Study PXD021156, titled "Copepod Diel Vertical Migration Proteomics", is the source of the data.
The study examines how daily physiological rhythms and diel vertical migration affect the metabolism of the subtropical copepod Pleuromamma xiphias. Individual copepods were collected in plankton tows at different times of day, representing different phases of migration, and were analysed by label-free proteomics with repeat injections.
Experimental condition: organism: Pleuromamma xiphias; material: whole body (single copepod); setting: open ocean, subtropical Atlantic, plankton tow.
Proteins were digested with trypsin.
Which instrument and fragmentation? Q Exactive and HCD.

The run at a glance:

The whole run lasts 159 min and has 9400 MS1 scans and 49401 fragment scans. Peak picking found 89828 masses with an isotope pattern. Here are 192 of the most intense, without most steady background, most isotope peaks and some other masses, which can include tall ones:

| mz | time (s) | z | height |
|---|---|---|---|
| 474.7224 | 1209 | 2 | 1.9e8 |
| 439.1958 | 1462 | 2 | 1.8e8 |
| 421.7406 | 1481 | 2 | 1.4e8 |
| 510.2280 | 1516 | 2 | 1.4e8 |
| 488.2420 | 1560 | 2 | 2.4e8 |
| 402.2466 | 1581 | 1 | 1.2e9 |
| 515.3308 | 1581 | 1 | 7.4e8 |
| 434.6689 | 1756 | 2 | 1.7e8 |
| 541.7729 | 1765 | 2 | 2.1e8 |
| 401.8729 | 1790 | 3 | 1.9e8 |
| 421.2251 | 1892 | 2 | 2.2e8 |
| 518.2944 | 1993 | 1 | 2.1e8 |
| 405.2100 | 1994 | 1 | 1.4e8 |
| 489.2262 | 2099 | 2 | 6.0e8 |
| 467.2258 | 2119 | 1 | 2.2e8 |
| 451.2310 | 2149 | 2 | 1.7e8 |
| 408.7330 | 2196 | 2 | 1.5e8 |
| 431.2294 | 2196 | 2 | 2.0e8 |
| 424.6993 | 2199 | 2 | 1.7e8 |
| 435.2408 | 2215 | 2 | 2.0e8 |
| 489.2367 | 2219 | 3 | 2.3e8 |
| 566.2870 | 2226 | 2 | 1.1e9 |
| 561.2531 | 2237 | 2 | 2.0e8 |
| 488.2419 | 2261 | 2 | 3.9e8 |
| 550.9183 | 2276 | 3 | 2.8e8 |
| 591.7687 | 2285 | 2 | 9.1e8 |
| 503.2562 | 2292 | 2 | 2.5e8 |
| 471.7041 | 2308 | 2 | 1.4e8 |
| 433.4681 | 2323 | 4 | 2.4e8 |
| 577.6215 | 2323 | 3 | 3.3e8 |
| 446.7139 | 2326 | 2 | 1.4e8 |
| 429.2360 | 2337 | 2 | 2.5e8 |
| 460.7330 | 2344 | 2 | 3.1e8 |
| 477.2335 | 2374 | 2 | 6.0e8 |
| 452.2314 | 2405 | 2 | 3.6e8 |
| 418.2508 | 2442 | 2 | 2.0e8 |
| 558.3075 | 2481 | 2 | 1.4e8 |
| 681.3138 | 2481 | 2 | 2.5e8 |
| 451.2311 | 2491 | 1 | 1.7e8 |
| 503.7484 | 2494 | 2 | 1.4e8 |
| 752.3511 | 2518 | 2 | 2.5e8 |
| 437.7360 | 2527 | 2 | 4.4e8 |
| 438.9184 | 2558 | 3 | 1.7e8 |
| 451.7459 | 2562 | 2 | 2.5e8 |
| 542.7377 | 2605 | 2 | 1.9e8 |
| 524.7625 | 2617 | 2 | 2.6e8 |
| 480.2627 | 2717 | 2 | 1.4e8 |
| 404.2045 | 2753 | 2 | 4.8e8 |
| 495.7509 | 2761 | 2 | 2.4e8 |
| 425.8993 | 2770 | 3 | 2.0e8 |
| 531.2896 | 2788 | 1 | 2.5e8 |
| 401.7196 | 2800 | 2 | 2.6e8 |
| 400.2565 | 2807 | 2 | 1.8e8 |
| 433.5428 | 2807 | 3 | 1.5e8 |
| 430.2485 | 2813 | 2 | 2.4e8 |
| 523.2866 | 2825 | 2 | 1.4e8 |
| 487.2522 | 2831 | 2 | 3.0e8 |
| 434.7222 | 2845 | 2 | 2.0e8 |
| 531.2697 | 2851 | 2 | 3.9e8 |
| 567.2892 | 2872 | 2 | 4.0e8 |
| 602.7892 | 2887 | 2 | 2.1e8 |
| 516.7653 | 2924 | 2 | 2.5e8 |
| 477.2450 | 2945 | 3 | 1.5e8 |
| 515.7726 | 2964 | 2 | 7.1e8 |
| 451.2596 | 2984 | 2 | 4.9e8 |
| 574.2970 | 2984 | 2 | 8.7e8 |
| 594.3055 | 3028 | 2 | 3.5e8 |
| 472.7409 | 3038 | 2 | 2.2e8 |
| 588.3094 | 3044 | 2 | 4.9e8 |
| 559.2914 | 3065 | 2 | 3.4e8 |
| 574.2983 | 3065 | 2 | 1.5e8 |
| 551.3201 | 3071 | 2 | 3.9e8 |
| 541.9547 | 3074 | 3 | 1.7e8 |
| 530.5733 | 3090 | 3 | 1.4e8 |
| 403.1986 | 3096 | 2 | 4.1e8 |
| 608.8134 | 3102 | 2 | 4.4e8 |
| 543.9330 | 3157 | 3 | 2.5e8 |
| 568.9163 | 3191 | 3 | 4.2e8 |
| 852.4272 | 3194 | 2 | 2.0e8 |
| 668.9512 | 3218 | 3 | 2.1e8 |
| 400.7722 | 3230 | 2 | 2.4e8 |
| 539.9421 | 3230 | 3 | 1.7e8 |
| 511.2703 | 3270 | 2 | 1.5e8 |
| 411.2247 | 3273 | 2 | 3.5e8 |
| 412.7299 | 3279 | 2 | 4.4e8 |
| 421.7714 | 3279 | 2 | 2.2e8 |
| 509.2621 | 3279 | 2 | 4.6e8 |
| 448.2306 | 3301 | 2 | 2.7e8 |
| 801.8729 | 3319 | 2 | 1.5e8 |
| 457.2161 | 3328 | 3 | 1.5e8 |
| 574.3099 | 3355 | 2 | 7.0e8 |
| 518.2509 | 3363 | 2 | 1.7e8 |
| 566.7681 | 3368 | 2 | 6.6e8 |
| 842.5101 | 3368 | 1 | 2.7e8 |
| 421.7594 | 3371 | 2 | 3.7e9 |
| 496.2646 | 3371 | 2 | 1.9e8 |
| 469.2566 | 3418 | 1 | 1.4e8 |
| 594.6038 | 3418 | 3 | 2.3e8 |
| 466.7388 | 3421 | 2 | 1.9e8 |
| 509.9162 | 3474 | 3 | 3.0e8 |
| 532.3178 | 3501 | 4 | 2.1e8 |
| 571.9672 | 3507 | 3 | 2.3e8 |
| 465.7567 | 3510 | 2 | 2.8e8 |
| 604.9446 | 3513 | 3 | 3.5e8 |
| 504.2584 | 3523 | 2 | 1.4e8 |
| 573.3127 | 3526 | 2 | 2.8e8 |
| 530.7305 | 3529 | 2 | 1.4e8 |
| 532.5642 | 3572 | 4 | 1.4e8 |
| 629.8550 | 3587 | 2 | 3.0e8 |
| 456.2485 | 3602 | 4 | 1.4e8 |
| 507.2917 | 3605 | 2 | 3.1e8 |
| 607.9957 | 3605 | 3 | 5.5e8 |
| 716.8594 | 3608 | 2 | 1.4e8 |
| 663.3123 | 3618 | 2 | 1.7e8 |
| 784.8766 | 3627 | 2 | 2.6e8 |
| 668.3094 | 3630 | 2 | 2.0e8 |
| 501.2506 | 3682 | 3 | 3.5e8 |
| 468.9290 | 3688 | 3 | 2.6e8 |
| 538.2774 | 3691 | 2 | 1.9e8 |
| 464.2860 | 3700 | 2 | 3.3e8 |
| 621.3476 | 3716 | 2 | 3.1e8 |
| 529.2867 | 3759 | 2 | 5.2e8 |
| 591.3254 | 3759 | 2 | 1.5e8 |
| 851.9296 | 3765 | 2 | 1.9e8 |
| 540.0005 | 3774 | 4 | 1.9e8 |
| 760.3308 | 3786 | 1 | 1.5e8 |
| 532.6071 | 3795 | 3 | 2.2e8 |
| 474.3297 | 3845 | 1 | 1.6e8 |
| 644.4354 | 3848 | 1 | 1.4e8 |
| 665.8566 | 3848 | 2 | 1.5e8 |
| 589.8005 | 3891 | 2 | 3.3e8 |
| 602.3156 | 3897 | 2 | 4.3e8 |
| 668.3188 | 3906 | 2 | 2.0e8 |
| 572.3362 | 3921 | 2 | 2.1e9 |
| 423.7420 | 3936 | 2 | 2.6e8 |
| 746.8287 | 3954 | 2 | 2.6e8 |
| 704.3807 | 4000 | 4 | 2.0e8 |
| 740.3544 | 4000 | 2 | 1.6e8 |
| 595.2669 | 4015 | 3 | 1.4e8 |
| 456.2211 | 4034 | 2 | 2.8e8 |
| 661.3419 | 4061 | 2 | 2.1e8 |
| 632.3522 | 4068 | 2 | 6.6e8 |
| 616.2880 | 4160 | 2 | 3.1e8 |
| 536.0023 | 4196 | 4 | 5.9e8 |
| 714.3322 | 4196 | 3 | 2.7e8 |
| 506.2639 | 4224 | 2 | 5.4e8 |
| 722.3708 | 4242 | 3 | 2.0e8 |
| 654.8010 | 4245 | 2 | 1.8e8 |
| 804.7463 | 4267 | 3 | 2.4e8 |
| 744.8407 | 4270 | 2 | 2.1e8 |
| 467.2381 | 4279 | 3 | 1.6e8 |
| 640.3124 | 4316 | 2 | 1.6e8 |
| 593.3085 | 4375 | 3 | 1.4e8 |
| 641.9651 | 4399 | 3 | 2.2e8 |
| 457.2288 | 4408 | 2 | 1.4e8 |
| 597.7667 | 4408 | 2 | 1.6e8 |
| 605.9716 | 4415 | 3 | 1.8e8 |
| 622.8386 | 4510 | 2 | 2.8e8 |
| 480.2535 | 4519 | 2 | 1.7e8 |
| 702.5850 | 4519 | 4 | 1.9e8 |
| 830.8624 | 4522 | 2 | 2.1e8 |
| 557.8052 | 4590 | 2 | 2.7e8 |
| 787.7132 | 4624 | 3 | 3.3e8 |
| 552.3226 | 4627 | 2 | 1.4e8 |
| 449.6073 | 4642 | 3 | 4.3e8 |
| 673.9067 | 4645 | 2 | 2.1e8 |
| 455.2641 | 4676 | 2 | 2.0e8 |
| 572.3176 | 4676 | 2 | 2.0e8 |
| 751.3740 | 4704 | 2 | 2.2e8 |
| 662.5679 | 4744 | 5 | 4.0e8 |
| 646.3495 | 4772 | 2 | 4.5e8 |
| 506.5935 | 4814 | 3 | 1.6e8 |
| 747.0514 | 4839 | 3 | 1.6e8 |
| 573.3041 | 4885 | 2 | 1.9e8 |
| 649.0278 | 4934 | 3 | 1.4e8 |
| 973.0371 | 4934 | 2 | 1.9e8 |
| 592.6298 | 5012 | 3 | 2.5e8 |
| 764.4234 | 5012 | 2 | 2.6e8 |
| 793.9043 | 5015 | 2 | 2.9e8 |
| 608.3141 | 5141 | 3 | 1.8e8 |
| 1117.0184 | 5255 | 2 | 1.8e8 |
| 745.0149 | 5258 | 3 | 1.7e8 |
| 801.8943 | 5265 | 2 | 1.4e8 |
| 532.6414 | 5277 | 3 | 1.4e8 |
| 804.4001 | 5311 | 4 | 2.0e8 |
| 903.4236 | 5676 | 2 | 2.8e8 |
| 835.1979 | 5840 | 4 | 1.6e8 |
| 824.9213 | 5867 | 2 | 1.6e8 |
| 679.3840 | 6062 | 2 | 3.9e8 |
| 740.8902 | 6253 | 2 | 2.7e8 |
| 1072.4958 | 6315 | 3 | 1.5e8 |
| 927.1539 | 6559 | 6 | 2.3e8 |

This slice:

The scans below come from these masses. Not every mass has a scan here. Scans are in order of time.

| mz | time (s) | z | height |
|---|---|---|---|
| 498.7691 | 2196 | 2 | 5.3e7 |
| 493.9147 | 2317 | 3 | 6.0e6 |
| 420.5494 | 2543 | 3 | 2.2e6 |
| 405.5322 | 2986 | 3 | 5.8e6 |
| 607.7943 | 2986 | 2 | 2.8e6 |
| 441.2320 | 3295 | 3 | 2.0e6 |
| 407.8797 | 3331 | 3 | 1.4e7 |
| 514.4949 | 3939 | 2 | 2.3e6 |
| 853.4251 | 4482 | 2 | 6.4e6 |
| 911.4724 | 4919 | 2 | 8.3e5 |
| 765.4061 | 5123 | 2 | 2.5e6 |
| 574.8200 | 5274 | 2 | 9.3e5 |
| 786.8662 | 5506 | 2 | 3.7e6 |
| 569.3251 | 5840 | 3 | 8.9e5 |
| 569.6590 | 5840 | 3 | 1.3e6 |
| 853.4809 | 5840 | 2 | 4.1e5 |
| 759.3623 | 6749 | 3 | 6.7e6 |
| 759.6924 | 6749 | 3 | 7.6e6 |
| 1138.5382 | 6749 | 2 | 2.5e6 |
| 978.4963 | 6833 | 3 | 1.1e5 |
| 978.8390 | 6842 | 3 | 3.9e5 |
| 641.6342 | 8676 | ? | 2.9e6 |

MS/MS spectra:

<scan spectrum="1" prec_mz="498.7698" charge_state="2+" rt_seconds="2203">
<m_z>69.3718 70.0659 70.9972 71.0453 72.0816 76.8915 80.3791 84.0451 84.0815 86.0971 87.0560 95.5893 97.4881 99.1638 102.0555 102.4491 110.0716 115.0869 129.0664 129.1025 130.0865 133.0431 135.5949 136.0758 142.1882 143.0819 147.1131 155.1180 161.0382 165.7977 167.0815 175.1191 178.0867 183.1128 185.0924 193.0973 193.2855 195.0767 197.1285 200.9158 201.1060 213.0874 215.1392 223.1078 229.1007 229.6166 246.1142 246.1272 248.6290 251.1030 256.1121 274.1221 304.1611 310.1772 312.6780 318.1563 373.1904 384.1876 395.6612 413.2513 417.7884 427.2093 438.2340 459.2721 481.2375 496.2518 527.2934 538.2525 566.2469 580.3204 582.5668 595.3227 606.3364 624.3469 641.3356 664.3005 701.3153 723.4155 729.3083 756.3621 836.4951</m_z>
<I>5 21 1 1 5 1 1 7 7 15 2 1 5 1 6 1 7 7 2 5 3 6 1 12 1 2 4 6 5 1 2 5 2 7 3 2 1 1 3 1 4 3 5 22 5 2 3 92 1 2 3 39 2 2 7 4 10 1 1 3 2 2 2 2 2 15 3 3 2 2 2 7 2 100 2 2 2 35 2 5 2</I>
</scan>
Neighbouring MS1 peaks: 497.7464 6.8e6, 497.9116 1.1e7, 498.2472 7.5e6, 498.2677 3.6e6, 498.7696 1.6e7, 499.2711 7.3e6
Sequences that fit:
#1 C[Carbamidomethyl]IVWKYK, 50%
#2 other, 50%
Peak annotations:
ion	m/z
imm. V	72.0816
imm. K-NH3	84.0815
imm. L/I	86.0971
y1-H2O	129.1025
y1-NH3	130.0865
a1	133.0431
imm. Y	136.0758
y1	147.1131
a2	246.1272
b2-H2O	256.1121
b2	274.1221
y4-NH3 2+	304.1611
y2	310.1772
y4 2+	312.6780
b3	373.1904
y4-H2O	606.3364
y4	624.3469
y5	723.4155
y6	836.4951

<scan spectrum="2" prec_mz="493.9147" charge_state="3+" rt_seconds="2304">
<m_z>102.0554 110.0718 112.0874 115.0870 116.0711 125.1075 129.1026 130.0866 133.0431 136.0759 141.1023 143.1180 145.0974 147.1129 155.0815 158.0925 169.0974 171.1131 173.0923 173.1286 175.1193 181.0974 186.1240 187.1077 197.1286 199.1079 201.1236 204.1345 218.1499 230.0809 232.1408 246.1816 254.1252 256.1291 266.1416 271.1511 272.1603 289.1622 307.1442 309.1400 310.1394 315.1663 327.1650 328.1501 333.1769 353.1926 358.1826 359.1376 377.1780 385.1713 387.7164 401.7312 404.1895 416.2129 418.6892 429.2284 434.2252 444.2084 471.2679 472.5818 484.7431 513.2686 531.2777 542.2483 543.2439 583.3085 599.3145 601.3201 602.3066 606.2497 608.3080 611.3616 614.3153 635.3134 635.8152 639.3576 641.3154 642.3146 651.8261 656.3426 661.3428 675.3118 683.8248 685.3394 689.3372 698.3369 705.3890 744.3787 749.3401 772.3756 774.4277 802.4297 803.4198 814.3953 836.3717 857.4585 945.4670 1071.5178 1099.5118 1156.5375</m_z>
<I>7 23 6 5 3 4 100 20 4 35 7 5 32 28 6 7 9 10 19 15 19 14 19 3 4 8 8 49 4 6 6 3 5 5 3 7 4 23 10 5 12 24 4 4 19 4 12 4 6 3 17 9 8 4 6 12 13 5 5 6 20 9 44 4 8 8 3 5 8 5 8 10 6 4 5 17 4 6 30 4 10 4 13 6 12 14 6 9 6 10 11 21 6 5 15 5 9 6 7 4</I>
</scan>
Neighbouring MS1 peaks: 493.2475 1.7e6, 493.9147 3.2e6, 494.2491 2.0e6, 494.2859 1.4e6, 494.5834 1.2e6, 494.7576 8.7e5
Sequences that fit:
#1 LSNRPAYM[Oxidation]PSE[Methyl]GK, 70%
#2 other, 30%
Peak annotations:
ion	m/z
imm. R-NH3	112.0874
y1-H2O	129.1026
y1-NH3	130.0866
imm. Y	136.0759
y1	147.1129
a2	173.1286
y2-H2O	186.1240
y2-NH3	187.1077
b2	201.1236
y2	204.1345
y5 2+	266.1416
int PSE[Methyl]-H2O	310.1394
b3	315.1663
int PSE[Methyl]	328.1501
int SNR	358.1826
int PSE[Methyl]G	385.1713
y4-H2O	416.2129
y4	434.2252
b4	471.2679
parent-CH4SO 3+	472.5818
y5-H2O	513.2686
y5	531.2777
a6	611.3616
y6-CH4SO	614.3153
b6	639.3576
y12-CH4SO 2+	651.8261
y12-NH3 2+	675.3118
y12 2+	683.8248
y9-CH4SO	945.4670

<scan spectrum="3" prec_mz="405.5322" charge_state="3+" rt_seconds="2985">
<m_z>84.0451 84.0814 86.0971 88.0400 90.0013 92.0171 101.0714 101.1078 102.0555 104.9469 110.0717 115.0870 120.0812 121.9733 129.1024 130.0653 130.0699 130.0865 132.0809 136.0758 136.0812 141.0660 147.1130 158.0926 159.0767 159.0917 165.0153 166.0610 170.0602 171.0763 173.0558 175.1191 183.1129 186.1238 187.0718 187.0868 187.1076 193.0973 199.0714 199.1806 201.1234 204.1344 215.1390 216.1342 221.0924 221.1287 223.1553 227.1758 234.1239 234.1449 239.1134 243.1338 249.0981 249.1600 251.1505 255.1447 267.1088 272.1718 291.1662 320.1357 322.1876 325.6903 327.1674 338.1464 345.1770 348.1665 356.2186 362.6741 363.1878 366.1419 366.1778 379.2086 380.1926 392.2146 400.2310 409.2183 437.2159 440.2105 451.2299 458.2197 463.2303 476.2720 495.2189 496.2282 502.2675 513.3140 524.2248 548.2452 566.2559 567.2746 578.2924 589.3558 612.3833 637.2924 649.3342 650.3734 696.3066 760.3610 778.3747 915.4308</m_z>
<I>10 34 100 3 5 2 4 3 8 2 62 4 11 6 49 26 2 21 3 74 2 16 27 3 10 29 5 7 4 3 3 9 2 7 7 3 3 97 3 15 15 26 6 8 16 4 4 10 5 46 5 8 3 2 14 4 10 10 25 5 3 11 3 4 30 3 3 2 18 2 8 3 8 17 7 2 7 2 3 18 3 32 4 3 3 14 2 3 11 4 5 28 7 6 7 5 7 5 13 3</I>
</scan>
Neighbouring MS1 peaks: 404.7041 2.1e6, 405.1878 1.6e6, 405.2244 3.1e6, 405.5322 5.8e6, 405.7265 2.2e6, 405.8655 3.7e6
Sequences that fit:
#1 ADIHEAWTSGK, 99%
Peak annotations:
ion	m/z
imm. E-H2O	84.0451
imm. K-NH3	84.0814
imm. L/I	86.0971
imm. D	88.0400
imm. K	101.1078
imm. E	102.0555
imm. H	110.0717
y1-H2O	129.1024
y1-NH3	130.0865
y1	147.1130
a2	159.0767
imm. W	159.0917
y2-H2O	186.1238
b2	187.0718
y2-NH3	187.1076
y2	204.1344
y3	291.1662
int HEA-H2O	320.1357
int HEA	338.1464
int DIH	366.1778
int IHE	380.1926
y4	392.2146
a4	409.2183
b4	437.2159
int IHEA	451.2299
y8 2+	458.2197
int DIHE	495.2189
int HEAW	524.2248
b5-H2O	548.2452
b5	566.2559
y5	578.2924
b6	637.2924
y6	649.3342
y7-H2O	760.3610
y7	778.3747
y8	915.4308

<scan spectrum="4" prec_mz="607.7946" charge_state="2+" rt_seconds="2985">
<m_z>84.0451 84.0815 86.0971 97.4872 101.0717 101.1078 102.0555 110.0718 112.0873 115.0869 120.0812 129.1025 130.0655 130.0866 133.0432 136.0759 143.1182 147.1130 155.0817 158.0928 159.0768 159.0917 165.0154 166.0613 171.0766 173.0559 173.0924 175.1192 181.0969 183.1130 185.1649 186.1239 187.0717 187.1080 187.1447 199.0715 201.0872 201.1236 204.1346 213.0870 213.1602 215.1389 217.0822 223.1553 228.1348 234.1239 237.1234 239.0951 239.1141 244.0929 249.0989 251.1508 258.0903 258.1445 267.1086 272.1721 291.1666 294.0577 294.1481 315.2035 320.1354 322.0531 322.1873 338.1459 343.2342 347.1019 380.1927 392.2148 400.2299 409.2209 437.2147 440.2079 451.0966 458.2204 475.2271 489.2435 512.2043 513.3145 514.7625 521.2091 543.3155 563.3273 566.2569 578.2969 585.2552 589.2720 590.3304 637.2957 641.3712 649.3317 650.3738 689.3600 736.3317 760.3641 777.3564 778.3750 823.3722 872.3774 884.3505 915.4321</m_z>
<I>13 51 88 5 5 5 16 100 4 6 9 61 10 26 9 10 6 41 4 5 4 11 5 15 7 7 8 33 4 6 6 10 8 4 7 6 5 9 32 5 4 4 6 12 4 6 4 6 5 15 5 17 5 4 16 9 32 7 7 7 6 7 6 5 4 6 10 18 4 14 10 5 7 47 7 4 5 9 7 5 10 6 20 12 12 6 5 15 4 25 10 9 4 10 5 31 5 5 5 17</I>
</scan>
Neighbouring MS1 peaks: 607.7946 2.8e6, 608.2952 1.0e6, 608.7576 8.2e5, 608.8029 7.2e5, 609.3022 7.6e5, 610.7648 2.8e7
Same neutral mass as scan 3, in a different charge state and at about the same time. Recurring here: that scan's y2, y3, y4, y5, y6, y7, y8 and y8 2+.
Sequences that fit:
#1 ADIHEAWTSGK, 99%
Peak annotations:
ion	m/z
imm. E-H2O	84.0451
imm. K-NH3	84.0815
imm. L/I	86.0971
imm. K	101.1078
imm. E	102.0555
imm. H	110.0718
y1-H2O	129.1025
y1-NH3	130.0866
y1	147.1130
a2	159.0768
imm. W	159.0917
int EA-CO	173.0924
y2-H2O	186.1239
b2	187.0717
y2-NH3	187.1080
int EA	201.0872
y2	204.1346
int IH-CO	223.1553
int HE-CO	239.1141
int HE-H2O	249.0989
int IH	251.1508
int HE	267.1086
y3	291.1666
int HEA-H2O	320.1354
int HEA	338.1459
int IHE	380.1927
y4	392.2148
a4	409.2209
b4	437.2147
y8 2+	458.2204
y9 2+	514.7625
b5	566.2569
y5	578.2969
b6	637.2957
y6	649.3317
y7-H2O	760.3641
y7	778.3750
b7	823.3722
y8	915.4321

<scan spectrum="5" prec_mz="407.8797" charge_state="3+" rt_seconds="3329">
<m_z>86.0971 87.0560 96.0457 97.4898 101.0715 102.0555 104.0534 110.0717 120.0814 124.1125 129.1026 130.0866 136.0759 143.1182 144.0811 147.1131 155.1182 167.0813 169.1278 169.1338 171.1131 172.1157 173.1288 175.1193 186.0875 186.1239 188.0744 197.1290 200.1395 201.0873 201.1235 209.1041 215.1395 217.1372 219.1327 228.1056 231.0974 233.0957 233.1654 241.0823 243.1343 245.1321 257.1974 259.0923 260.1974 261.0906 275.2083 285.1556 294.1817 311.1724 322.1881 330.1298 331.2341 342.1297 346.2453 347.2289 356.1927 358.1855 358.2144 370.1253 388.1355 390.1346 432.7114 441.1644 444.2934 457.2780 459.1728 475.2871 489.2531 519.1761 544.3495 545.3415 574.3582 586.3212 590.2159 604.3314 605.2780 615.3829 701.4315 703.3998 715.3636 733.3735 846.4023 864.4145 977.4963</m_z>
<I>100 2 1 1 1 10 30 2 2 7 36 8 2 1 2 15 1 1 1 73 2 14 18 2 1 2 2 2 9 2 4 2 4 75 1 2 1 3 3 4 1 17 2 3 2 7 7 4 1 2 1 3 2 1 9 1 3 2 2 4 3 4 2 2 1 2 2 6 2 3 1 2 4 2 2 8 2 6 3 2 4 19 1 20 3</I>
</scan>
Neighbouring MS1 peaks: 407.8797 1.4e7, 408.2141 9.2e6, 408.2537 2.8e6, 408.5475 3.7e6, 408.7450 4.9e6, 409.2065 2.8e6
Sequences that fit:
#1 IMLMEEEAKK, 99%
Peak annotations:
ion	m/z
imm. L/I	86.0971
imm. E	102.0555
imm. M	104.0534
y1-H2O	129.1026
y1-NH3	130.0866
y1	147.1131
int AK	200.1395
int EA	201.0873
a2	217.1372
int EE-CO	231.0974
int ME-CO	233.0957
int EE-H2O	241.0823
b2	245.1321
y2-H2O	257.1974
int EE	259.0923
int ME	261.0906
y2	275.2083
int EEA	330.1298
y3	346.2453
y6-H2O 2+	358.1855
b3	358.2144
int EEE-H2O	370.1253
int EEE	388.1355
int MEE	390.1346
y7 2+	432.7114
y4-H2O	457.2780
int EEEA	459.1728
y4	475.2871
b4	489.2531
int MEEE	519.1761
y5-H2O	586.3212
y5	604.3314
y6-H2O	715.3636
y6	733.3735
y7-H2O	846.4023
y7	864.4145
y8	977.4963

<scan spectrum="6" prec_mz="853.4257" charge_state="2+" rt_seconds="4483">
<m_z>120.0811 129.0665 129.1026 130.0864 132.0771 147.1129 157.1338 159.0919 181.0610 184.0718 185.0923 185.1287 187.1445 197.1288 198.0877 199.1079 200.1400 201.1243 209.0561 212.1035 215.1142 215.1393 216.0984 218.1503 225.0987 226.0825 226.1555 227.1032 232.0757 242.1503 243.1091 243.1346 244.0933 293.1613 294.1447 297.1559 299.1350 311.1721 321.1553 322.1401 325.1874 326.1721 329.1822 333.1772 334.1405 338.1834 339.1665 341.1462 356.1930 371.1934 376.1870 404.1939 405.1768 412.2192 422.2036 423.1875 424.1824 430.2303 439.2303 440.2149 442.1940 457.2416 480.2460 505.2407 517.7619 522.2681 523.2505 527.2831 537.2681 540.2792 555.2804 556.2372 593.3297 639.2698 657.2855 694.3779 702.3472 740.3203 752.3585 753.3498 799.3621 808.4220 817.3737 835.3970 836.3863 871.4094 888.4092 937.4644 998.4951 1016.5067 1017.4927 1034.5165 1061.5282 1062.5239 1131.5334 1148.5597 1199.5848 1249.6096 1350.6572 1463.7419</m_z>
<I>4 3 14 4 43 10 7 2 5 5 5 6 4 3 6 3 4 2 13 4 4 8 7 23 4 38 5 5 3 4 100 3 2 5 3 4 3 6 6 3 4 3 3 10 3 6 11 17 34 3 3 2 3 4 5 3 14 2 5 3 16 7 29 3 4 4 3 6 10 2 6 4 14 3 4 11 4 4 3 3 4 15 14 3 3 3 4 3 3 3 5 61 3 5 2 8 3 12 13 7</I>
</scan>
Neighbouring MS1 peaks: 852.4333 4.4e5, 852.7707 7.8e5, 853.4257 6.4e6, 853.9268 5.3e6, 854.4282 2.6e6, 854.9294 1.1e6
Sequences that fit: not identified

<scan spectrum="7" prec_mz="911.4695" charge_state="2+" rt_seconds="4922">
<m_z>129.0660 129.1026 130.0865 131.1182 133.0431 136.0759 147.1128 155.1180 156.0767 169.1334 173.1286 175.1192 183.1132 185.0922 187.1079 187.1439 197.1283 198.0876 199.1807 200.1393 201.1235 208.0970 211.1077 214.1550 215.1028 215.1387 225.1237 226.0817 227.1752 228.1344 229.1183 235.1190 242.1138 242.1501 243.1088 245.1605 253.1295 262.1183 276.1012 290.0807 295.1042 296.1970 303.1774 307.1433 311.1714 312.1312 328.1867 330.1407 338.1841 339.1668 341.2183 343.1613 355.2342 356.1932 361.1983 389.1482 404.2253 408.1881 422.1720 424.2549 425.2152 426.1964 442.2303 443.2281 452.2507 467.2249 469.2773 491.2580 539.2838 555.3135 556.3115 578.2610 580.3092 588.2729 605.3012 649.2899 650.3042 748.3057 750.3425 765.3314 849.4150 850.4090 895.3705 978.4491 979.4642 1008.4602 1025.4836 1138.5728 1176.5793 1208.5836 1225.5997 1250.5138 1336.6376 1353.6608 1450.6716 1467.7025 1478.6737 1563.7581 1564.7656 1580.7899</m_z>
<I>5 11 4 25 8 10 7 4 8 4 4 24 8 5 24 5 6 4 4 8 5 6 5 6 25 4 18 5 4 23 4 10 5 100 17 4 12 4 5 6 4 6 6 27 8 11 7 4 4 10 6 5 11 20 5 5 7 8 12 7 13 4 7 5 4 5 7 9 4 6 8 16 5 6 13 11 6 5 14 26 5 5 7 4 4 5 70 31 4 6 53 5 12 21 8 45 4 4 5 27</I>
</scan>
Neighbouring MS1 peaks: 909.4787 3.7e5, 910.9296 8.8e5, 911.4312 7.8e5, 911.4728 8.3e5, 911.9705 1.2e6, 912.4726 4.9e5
Sequences that fit:
#1 LQINQSIIFC[Carbamidomethyl]NSTQR, 99%
Peak annotations:
ion	m/z
imm. C(cam)	133.0431
int SI-CO	173.1286
y1	175.1192
int SI-H2O	183.1132
int II-CO	199.1807
int IN-CO	200.1393
int SI	201.1235
a2	214.1550
b2-NH3	225.1237
int II	227.1752
int IN	228.1344
b2	242.1501
int NQ	243.1088
y2	303.1774
int NQS-H2O	312.1312
int NQS	330.1407
b3	355.2342
int QIN	356.1932
y3	404.2253
int INQS	443.2281
b4-NH3	452.2507
b4	469.2773
y4	491.2580
b5-NH3	580.3092
y5-NH3	588.2729
y5	605.3012
y6-NH3	748.3057
y6	765.3314
y7-NH3	895.3705
y8-NH3	1008.4602
y8	1025.4836
y9	1138.5728
y10-NH3	1208.5836
y10	1225.5997
y11-NH3	1336.6376
y11	1353.6608
y12-NH3	1450.6716
y12	1467.7025
y13-NH3	1563.7581
y13-NH3 iso1	1564.7656
y13	1580.7899

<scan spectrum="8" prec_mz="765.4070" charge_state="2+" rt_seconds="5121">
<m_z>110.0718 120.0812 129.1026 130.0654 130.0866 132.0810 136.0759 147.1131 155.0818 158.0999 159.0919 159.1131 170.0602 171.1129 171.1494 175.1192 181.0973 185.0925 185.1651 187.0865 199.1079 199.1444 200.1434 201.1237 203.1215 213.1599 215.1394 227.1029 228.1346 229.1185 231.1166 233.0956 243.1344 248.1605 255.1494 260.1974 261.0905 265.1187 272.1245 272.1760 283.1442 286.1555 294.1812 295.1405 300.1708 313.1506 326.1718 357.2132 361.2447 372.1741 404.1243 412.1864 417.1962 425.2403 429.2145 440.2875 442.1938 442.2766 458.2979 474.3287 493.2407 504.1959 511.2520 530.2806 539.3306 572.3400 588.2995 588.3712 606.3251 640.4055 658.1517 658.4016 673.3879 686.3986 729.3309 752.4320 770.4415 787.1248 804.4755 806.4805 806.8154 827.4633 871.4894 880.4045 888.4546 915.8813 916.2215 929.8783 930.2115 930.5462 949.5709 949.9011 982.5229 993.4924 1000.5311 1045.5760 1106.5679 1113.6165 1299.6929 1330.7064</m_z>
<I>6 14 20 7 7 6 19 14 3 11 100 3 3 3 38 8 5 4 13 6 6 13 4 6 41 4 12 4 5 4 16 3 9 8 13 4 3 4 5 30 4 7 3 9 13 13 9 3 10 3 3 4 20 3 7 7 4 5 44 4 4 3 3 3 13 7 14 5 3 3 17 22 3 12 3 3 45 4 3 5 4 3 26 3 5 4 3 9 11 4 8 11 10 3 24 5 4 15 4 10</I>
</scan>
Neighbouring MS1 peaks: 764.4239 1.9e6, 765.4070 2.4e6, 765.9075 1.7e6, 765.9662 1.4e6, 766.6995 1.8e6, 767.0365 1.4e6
Sequences that fit:
#1 MVWIETPTNPTLK, 99%
Peak annotations:
ion	m/z
y1-H2O	129.1026
y1-NH3	130.0866
y1	147.1131
imm. W	159.0919
int TP-CO	171.1129
int TP-H2O	181.0973
int TP	199.1079
a2	203.1215
int TL	215.1394
b2	231.1166
int IE	243.1344
y2	260.1974
int WI-CO	272.1760
int VW	286.1555
int PTN-H2O	295.1405
int WI	300.1708
int PTN	313.1506
y3	361.2447
b3	417.1962
int WIE	429.2145
y4-H2O	440.2875
y4	458.2979
int PTNPT	511.2520
b4	530.2806
y5	572.3400
y6	673.3879
y7-H2O	752.4320
y7	770.4415
y8	871.4894
y9-H2O	982.5229
y9	1000.5311
y10	1113.6165
y11	1299.6929

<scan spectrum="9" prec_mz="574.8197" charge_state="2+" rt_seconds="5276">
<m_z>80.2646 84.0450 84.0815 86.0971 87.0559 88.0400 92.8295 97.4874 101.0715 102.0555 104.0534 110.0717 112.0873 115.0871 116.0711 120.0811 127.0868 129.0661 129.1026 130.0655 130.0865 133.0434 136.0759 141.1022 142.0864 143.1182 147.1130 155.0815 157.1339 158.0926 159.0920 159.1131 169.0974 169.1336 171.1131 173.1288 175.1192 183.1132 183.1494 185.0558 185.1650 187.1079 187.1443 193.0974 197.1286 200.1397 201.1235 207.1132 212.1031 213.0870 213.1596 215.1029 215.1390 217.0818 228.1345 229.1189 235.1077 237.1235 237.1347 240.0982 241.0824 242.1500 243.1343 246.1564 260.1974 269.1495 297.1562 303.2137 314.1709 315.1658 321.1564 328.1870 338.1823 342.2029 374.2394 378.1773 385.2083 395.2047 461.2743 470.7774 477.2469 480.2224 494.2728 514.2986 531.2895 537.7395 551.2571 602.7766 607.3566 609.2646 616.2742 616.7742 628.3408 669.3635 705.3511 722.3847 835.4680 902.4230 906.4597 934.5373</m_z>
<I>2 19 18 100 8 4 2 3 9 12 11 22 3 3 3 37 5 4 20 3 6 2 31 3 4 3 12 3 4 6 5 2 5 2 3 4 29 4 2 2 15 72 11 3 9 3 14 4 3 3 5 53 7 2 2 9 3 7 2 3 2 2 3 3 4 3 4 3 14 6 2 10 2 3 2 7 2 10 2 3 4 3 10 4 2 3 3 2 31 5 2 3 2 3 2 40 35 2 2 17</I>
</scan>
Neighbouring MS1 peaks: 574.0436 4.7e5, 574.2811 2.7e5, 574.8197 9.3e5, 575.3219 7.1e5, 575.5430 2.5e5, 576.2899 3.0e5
Sequences that fit:
#1 DVVIDIVGYR, 99%
Peak annotations:
ion	m/z
imm. L/I	86.0971
a1	88.0400
imm. R-NH3	112.0873
imm. Y	136.0759
y1-NH3	158.0926
y1	175.1192
int VI-CO	185.1650
a2	187.1079
int ID-CO	201.1235
int VI	213.1596
b2	215.1029
int ID	229.1189
b3	314.1709
y2-NH3	321.1564
int VID	328.1870
y2	338.1823
int IDI	342.2029
y3-NH3	378.1773
int DIVG	385.2083
y3	395.2047
y4-NH3	477.2469
y4	494.2728
y5	607.3566
y6-NH3	705.3511
y6	722.3847
y7	835.4680
y8	934.5373

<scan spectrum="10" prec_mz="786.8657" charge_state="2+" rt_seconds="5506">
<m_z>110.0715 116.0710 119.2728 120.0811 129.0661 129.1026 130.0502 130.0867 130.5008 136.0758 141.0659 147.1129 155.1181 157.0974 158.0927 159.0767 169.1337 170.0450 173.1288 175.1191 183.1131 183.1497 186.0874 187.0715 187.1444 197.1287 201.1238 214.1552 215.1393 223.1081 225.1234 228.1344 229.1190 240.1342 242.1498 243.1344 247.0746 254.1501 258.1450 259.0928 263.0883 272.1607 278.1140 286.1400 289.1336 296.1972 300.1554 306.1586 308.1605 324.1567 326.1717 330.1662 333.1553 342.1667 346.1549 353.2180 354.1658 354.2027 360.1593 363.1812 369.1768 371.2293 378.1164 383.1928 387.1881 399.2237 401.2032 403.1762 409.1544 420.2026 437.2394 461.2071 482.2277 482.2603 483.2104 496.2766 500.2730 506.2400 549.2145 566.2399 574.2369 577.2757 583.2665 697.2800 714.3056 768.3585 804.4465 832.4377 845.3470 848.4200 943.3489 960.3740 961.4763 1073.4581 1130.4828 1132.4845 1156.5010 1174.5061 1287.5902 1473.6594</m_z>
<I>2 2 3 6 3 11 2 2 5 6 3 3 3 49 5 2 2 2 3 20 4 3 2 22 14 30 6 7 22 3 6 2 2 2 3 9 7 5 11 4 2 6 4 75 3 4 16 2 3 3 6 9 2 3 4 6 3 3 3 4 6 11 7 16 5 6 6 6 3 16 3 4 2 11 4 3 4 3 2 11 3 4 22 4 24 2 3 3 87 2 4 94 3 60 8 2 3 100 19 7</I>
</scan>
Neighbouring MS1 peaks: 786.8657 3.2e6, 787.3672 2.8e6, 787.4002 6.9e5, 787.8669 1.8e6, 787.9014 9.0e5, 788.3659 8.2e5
Sequences that fit: not identified

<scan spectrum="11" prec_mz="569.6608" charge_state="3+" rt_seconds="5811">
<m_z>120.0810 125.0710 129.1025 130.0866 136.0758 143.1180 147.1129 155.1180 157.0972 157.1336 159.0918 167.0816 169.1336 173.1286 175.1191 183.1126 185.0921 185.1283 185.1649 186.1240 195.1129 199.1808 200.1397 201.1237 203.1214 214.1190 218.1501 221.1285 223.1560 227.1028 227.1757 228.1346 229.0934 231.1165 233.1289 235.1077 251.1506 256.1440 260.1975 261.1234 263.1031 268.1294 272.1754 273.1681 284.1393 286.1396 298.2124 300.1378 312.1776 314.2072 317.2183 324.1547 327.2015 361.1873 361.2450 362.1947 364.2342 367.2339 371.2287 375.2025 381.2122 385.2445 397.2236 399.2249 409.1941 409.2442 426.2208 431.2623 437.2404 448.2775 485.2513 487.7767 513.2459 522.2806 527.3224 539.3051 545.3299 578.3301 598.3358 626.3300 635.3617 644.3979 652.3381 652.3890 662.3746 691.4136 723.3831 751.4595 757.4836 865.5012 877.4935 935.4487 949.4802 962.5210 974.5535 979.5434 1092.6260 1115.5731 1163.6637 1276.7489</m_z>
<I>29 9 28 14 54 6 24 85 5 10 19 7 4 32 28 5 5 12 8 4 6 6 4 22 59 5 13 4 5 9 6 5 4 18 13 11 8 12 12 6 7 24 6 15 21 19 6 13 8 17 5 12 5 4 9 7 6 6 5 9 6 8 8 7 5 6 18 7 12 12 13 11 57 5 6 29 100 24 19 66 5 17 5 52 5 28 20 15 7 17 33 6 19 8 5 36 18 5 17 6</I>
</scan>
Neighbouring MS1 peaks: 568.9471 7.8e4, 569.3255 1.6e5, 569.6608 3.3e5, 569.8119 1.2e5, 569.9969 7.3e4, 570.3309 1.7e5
Sequences that fit:
#1 DFLHLPPEIVPSTLK picked at isotope +1, 90%
Peak annotations:
ion	m/z
imm. F	120.0810
y1-H2O	129.1025
y1-NH3	130.0866
y1	147.1129
a2	235.1077
y2	260.1975
b2	263.1031
int PST-H2O	268.1294
y5 2+	273.1681
int PST	286.1396
int PPE	324.1547
y3	361.2450
b6 2+	362.1947
int LHL	364.2342
int PSTL	399.2249
int LPPE	437.2404
y4	448.2775
a4	485.2513
b4	513.2459
y5-H2O	527.3224
y5	545.3299
a5	598.3358
b5	626.3300
y6	644.3979
b6	723.3831
y7	757.4836
b8	949.4802

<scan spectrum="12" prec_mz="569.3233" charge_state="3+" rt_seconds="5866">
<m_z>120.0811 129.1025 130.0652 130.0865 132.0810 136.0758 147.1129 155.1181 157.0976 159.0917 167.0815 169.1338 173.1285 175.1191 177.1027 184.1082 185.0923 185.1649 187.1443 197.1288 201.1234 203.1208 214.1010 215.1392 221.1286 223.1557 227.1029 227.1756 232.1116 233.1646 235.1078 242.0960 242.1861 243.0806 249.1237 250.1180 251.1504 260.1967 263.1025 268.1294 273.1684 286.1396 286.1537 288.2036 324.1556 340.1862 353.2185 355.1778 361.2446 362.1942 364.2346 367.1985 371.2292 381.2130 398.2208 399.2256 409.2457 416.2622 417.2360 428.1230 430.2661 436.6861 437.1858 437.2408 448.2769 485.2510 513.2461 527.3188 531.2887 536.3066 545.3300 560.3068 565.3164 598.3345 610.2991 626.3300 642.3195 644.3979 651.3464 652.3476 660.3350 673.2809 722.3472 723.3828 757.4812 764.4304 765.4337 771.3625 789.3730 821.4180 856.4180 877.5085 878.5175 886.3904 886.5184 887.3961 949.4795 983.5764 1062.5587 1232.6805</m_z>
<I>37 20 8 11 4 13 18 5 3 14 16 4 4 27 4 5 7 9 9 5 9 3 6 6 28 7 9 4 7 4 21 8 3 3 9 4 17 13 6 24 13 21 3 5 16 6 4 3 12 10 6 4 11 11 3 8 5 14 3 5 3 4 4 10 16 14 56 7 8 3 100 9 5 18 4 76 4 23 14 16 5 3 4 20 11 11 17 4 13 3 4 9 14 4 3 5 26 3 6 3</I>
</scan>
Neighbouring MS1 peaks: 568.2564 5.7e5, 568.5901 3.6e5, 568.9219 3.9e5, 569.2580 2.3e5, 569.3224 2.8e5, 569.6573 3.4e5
Sequences that fit:
#1 DFLHLPPEIVPSTLK, 99%
Peak annotations:
ion	m/z
imm. F	120.0811
y1-H2O	129.1025
y1-NH3	130.0865
y1	147.1129
int PS-CO	157.0976
int PS-H2O	167.0815
int VP-CO	169.1338
int PS	185.0923
int TL-CO	187.1443
int VP	197.1288
int TL	215.1392
int LH-CO	223.1557
int PE	227.1029
a2	235.1078
y2-H2O	242.1861
int LH	251.1504
y2	260.1967
b2	263.1025
int PST-H2O	268.1294
y5 2+	273.1684
int PST	286.1396
int PPE	324.1556
int PEI	340.1862
y3	361.2446
b6 2+	362.1942
int LHL	364.2346
int FLH	398.2208
int PSTL	399.2256
y4-H2O	430.2661
int LPPE	437.2408
y4	448.2769
a4	485.2510
b4	513.2461
y5-H2O	527.3188
int PPEIV	536.3066
y5	545.3300
a5	598.3345
b5	626.3300
y6	644.3979
b6	723.3828
y7	757.4812
y8	886.5184
b8	949.4795
y9	983.5764
b9	1062.5587

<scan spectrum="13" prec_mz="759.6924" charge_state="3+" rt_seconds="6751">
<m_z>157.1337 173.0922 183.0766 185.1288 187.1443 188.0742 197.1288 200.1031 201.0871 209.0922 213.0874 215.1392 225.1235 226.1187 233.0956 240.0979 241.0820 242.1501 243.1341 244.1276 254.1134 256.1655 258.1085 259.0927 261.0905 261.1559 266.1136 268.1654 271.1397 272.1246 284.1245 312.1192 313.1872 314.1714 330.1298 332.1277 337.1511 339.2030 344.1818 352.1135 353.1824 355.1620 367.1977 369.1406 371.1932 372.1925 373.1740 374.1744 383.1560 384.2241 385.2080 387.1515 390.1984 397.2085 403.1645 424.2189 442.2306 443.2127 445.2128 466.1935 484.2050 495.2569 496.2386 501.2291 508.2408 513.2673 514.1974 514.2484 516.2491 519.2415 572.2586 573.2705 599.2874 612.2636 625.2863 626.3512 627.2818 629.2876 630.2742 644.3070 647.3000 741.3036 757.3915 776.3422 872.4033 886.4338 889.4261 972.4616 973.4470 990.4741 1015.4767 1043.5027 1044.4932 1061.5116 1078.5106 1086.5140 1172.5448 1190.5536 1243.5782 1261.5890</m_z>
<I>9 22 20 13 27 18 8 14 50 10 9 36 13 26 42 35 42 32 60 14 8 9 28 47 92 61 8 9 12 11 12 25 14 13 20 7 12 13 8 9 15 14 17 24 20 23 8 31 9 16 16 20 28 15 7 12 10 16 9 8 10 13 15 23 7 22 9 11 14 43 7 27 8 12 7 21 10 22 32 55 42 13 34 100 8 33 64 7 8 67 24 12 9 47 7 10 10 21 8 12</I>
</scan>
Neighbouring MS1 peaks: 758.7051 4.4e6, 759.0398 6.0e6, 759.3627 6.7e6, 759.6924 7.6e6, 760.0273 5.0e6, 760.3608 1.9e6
Sequences that fit:
#1 EELQ[Deamidated]AALEEAEATLEQEENK picked at isotope +2, 85%
#2 other, 15%
Peak annotations:
ion	m/z
b2-H2O	241.0820
y2-NH3	244.1276
int AAL	256.1655
b2	259.0927
y2	261.1559
int Q[Deamidated]AA	272.1246
int EEA-H2O	312.1192
int LQ[Deamidated]A	314.1714
int EEA	330.1298
a3	344.1818
int LEQ-H2O	353.1824
int EQE-H2O	369.1406
int LEQ	371.1932
y3-NH3	373.1740
int LQ[Deamidated]AA	385.2080
int EQE	387.1515
y3	390.1984
int ELQ[Deamidated]A	443.2127
y7 2+	445.2128
y4-H2O	501.2291
y4	519.2415
b5	572.2586
b6-H2O	625.2863
y5-H2O	629.2876
y5-NH3	630.2742
y5	647.3000
y6	776.3422
y7-NH3	872.4033
y7	889.4261
y8-H2O	972.4616
y8-NH3	973.4470
y8	990.4741
y9-H2O	1043.5027
y9-NH3	1044.4932
y9	1061.5116
y10-H2O	1172.5448
y10	1190.5536
y11-H2O	1243.5782
y11	1261.5890

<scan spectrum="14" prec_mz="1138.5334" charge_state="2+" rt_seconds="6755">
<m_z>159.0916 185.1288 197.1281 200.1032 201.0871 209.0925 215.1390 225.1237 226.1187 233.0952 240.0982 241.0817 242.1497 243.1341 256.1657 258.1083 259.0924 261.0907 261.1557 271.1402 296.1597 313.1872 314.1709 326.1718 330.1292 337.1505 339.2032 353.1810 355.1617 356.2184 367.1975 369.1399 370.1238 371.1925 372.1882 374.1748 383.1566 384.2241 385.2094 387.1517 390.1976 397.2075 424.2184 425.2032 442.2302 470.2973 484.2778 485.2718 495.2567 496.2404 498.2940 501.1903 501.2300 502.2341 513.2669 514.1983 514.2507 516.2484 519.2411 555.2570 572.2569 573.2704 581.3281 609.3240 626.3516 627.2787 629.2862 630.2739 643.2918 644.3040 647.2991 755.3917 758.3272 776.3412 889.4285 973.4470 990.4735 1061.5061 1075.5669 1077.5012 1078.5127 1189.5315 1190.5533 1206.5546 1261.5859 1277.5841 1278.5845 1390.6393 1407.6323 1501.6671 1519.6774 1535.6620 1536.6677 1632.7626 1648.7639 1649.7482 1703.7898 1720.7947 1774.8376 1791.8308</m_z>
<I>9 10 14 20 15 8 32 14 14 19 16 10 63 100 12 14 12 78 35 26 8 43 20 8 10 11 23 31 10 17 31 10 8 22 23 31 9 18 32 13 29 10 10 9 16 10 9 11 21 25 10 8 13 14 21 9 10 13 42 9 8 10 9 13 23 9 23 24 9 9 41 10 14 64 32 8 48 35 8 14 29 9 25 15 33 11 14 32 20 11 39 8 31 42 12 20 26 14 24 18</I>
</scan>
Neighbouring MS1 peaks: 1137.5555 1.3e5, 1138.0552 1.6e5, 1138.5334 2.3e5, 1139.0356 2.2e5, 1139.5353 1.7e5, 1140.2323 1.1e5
Sequences that fit:
#1 EELQ[Deamidated]AALEEAEATLEQEENK picked at isotope +1, 85%
#2 other, 15%
Peak annotations:
ion	m/z
b2-H2O	241.0817
int AAL	256.1657
b2	259.0924
y2	261.1557
int LQ[Deamidated]A	314.1709
int EEA	330.1292
int LEQ-H2O	353.1810
int EQE-H2O	369.1399
int LEQ	371.1925
y3-H2O	372.1882
int LQ[Deamidated]AA	385.2094
int EQE	387.1517
y3	390.1976
int QEEN	501.1903
y4-H2O	501.2300
y4-H2O iso1	502.2341
y4	519.2411
b5	572.2569
y5-H2O	629.2862
y5-NH3	630.2739
b6	643.2918
y5	647.2991
y6-H2O	758.3272
y6	776.3412
y7	889.4285
y8-NH3	973.4470
y8	990.4735
y9	1061.5061
y10	1190.5533
y11	1261.5859
y12	1390.6393
y13-H2O	1501.6671
y13	1519.6774
y14	1632.7626
y15	1703.7898
y16	1774.8376

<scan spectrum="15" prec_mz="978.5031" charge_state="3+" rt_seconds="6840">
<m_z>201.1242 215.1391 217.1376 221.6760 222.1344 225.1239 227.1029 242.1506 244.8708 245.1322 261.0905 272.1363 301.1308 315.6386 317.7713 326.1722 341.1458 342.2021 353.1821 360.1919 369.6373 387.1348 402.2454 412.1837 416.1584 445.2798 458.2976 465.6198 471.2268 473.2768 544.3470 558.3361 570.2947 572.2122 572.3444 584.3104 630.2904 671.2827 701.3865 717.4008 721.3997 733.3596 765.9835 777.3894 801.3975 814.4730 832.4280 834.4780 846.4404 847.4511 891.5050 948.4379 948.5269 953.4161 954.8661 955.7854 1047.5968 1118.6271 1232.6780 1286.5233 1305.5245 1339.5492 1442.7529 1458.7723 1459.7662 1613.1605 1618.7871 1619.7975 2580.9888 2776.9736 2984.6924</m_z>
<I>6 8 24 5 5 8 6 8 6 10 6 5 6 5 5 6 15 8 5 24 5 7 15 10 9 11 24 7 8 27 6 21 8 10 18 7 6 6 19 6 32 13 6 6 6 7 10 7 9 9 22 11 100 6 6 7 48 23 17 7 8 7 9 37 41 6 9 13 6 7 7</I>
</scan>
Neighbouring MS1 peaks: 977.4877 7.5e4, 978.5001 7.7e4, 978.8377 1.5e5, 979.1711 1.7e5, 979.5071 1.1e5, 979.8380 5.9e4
Sequences that fit:
#1 LMEPVYLVEIQC[Carbamidomethyl]PENAVGGIYGVLNR, 99%
Peak annotations:
ion	m/z
a2	217.1376
int EP	227.1029
int IQ	242.1506
b2	245.1322
int ME	261.0905
y2-NH3	272.1363
int EPV	326.1722
int PEN	341.1458
int LVE	342.2021
int PVY	360.1919
int C[Carbamidomethyl]PE	387.1348
y3	402.2454
int PENA	412.1837
b4	471.2268
int PVYL	473.2768
y5	558.3361
b5	570.2947
int PVYLV	572.3444
int PVYLVE	701.3865
y6	721.3997
b6	733.3596
y15-NH3 2+	801.3975
y7	834.4780
b7	846.4404
b7 iso1	847.4511
y8	891.5050
y9	948.5269
y10	1047.5968
y11	1118.6271
y12	1232.6780
y14	1458.7723
y14 iso1	1459.7662
y15	1618.7871
y15 iso1	1619.7975

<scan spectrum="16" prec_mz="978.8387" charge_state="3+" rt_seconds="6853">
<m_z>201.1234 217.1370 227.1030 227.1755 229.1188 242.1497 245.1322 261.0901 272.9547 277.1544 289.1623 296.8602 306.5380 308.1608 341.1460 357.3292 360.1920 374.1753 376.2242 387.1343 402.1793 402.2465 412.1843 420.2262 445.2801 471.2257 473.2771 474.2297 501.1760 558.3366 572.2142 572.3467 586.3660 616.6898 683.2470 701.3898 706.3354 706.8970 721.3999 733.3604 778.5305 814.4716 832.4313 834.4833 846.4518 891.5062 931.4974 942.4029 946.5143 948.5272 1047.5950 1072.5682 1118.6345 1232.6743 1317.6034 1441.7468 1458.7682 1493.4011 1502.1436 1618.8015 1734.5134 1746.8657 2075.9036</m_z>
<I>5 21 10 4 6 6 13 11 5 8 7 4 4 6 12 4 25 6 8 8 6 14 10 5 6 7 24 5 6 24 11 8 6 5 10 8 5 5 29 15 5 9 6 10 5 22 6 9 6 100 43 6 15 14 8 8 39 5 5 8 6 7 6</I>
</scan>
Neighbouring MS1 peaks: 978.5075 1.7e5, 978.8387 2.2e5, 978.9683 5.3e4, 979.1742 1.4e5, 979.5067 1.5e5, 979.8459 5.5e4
Sequences that fit:
#1 LMEPVYLVEIQC[Carbamidomethyl]PENAVGGIYGVLNR picked at isotope +1, 99%
Peak annotations:
ion	m/z
int VE-CO	201.1234
a2	217.1370
int EP	227.1030
int VE	229.1188
int IQ	242.1497
b2	245.1322
int ME	261.0901
int YL	277.1544
y2	289.1623
int PEN	341.1460
int PVY	360.1920
b3	374.1753
int VYL	376.2242
int C[Carbamidomethyl]PE	387.1343
int IQC[Carbamidomethyl]	402.1793
y3	402.2465
int PENA	412.1843
b4	471.2257
int PVYL	473.2771
int C[Carbamidomethyl]PEN	501.1760
y5	558.3366
int PVYLV	572.3467
int PVYLVE	701.3898
y6	721.3999
b6	733.3604
y7	834.4833
b7	846.4518
y8	891.5062
y9-NH3	931.4974
y9	948.5272
y10	1047.5950
y11	1118.6345
y12	1232.6743
y14-NH3	1441.7468
y14	1458.7682
y15	1618.8015
y16	1746.8657

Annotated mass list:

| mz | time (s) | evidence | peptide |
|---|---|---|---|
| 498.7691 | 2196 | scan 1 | C[Carbamidomethyl]IVWKYK (uncertain) |
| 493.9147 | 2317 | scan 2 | LSNRPAYM[Oxidation]PSE[Methyl]GK (uncertain) |
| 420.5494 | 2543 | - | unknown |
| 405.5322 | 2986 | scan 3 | ADIHEAWTSGK |
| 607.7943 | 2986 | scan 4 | ADIHEAWTSGK |
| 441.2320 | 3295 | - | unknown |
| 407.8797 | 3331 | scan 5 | IMLMEEEAKK |
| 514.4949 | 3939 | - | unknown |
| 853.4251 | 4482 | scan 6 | unknown |
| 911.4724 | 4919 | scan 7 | LQINQSIIFC[Carbamidomethyl]NSTQR |
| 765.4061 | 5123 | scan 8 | MVWIETPTNPTLK |
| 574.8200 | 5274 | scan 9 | DVVIDIVGYR |
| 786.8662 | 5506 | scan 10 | unknown |
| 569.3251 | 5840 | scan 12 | DFLHLPPEIVPSTLK |
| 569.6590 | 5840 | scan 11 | DFLHLPPEIVPSTLK picked at isotope +1 |
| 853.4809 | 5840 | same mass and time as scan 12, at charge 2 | DFLHLPPEIVPSTLK |
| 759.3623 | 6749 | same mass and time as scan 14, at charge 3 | EELQ[Deamidated]AALEEAEATLEQEENK picked at isotope +1 |
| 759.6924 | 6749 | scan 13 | EELQ[Deamidated]AALEEAEATLEQEENK picked at isotope +2 |
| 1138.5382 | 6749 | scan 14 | EELQ[Deamidated]AALEEAEATLEQEENK picked at isotope +1 |
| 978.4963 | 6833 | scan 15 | LMEPVYLVEIQC[Carbamidomethyl]PENAVGGIYGVLNR |
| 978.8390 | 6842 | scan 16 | LMEPVYLVEIQC[Carbamidomethyl]PENAVGGIYGVLNR picked at isotope +1 |
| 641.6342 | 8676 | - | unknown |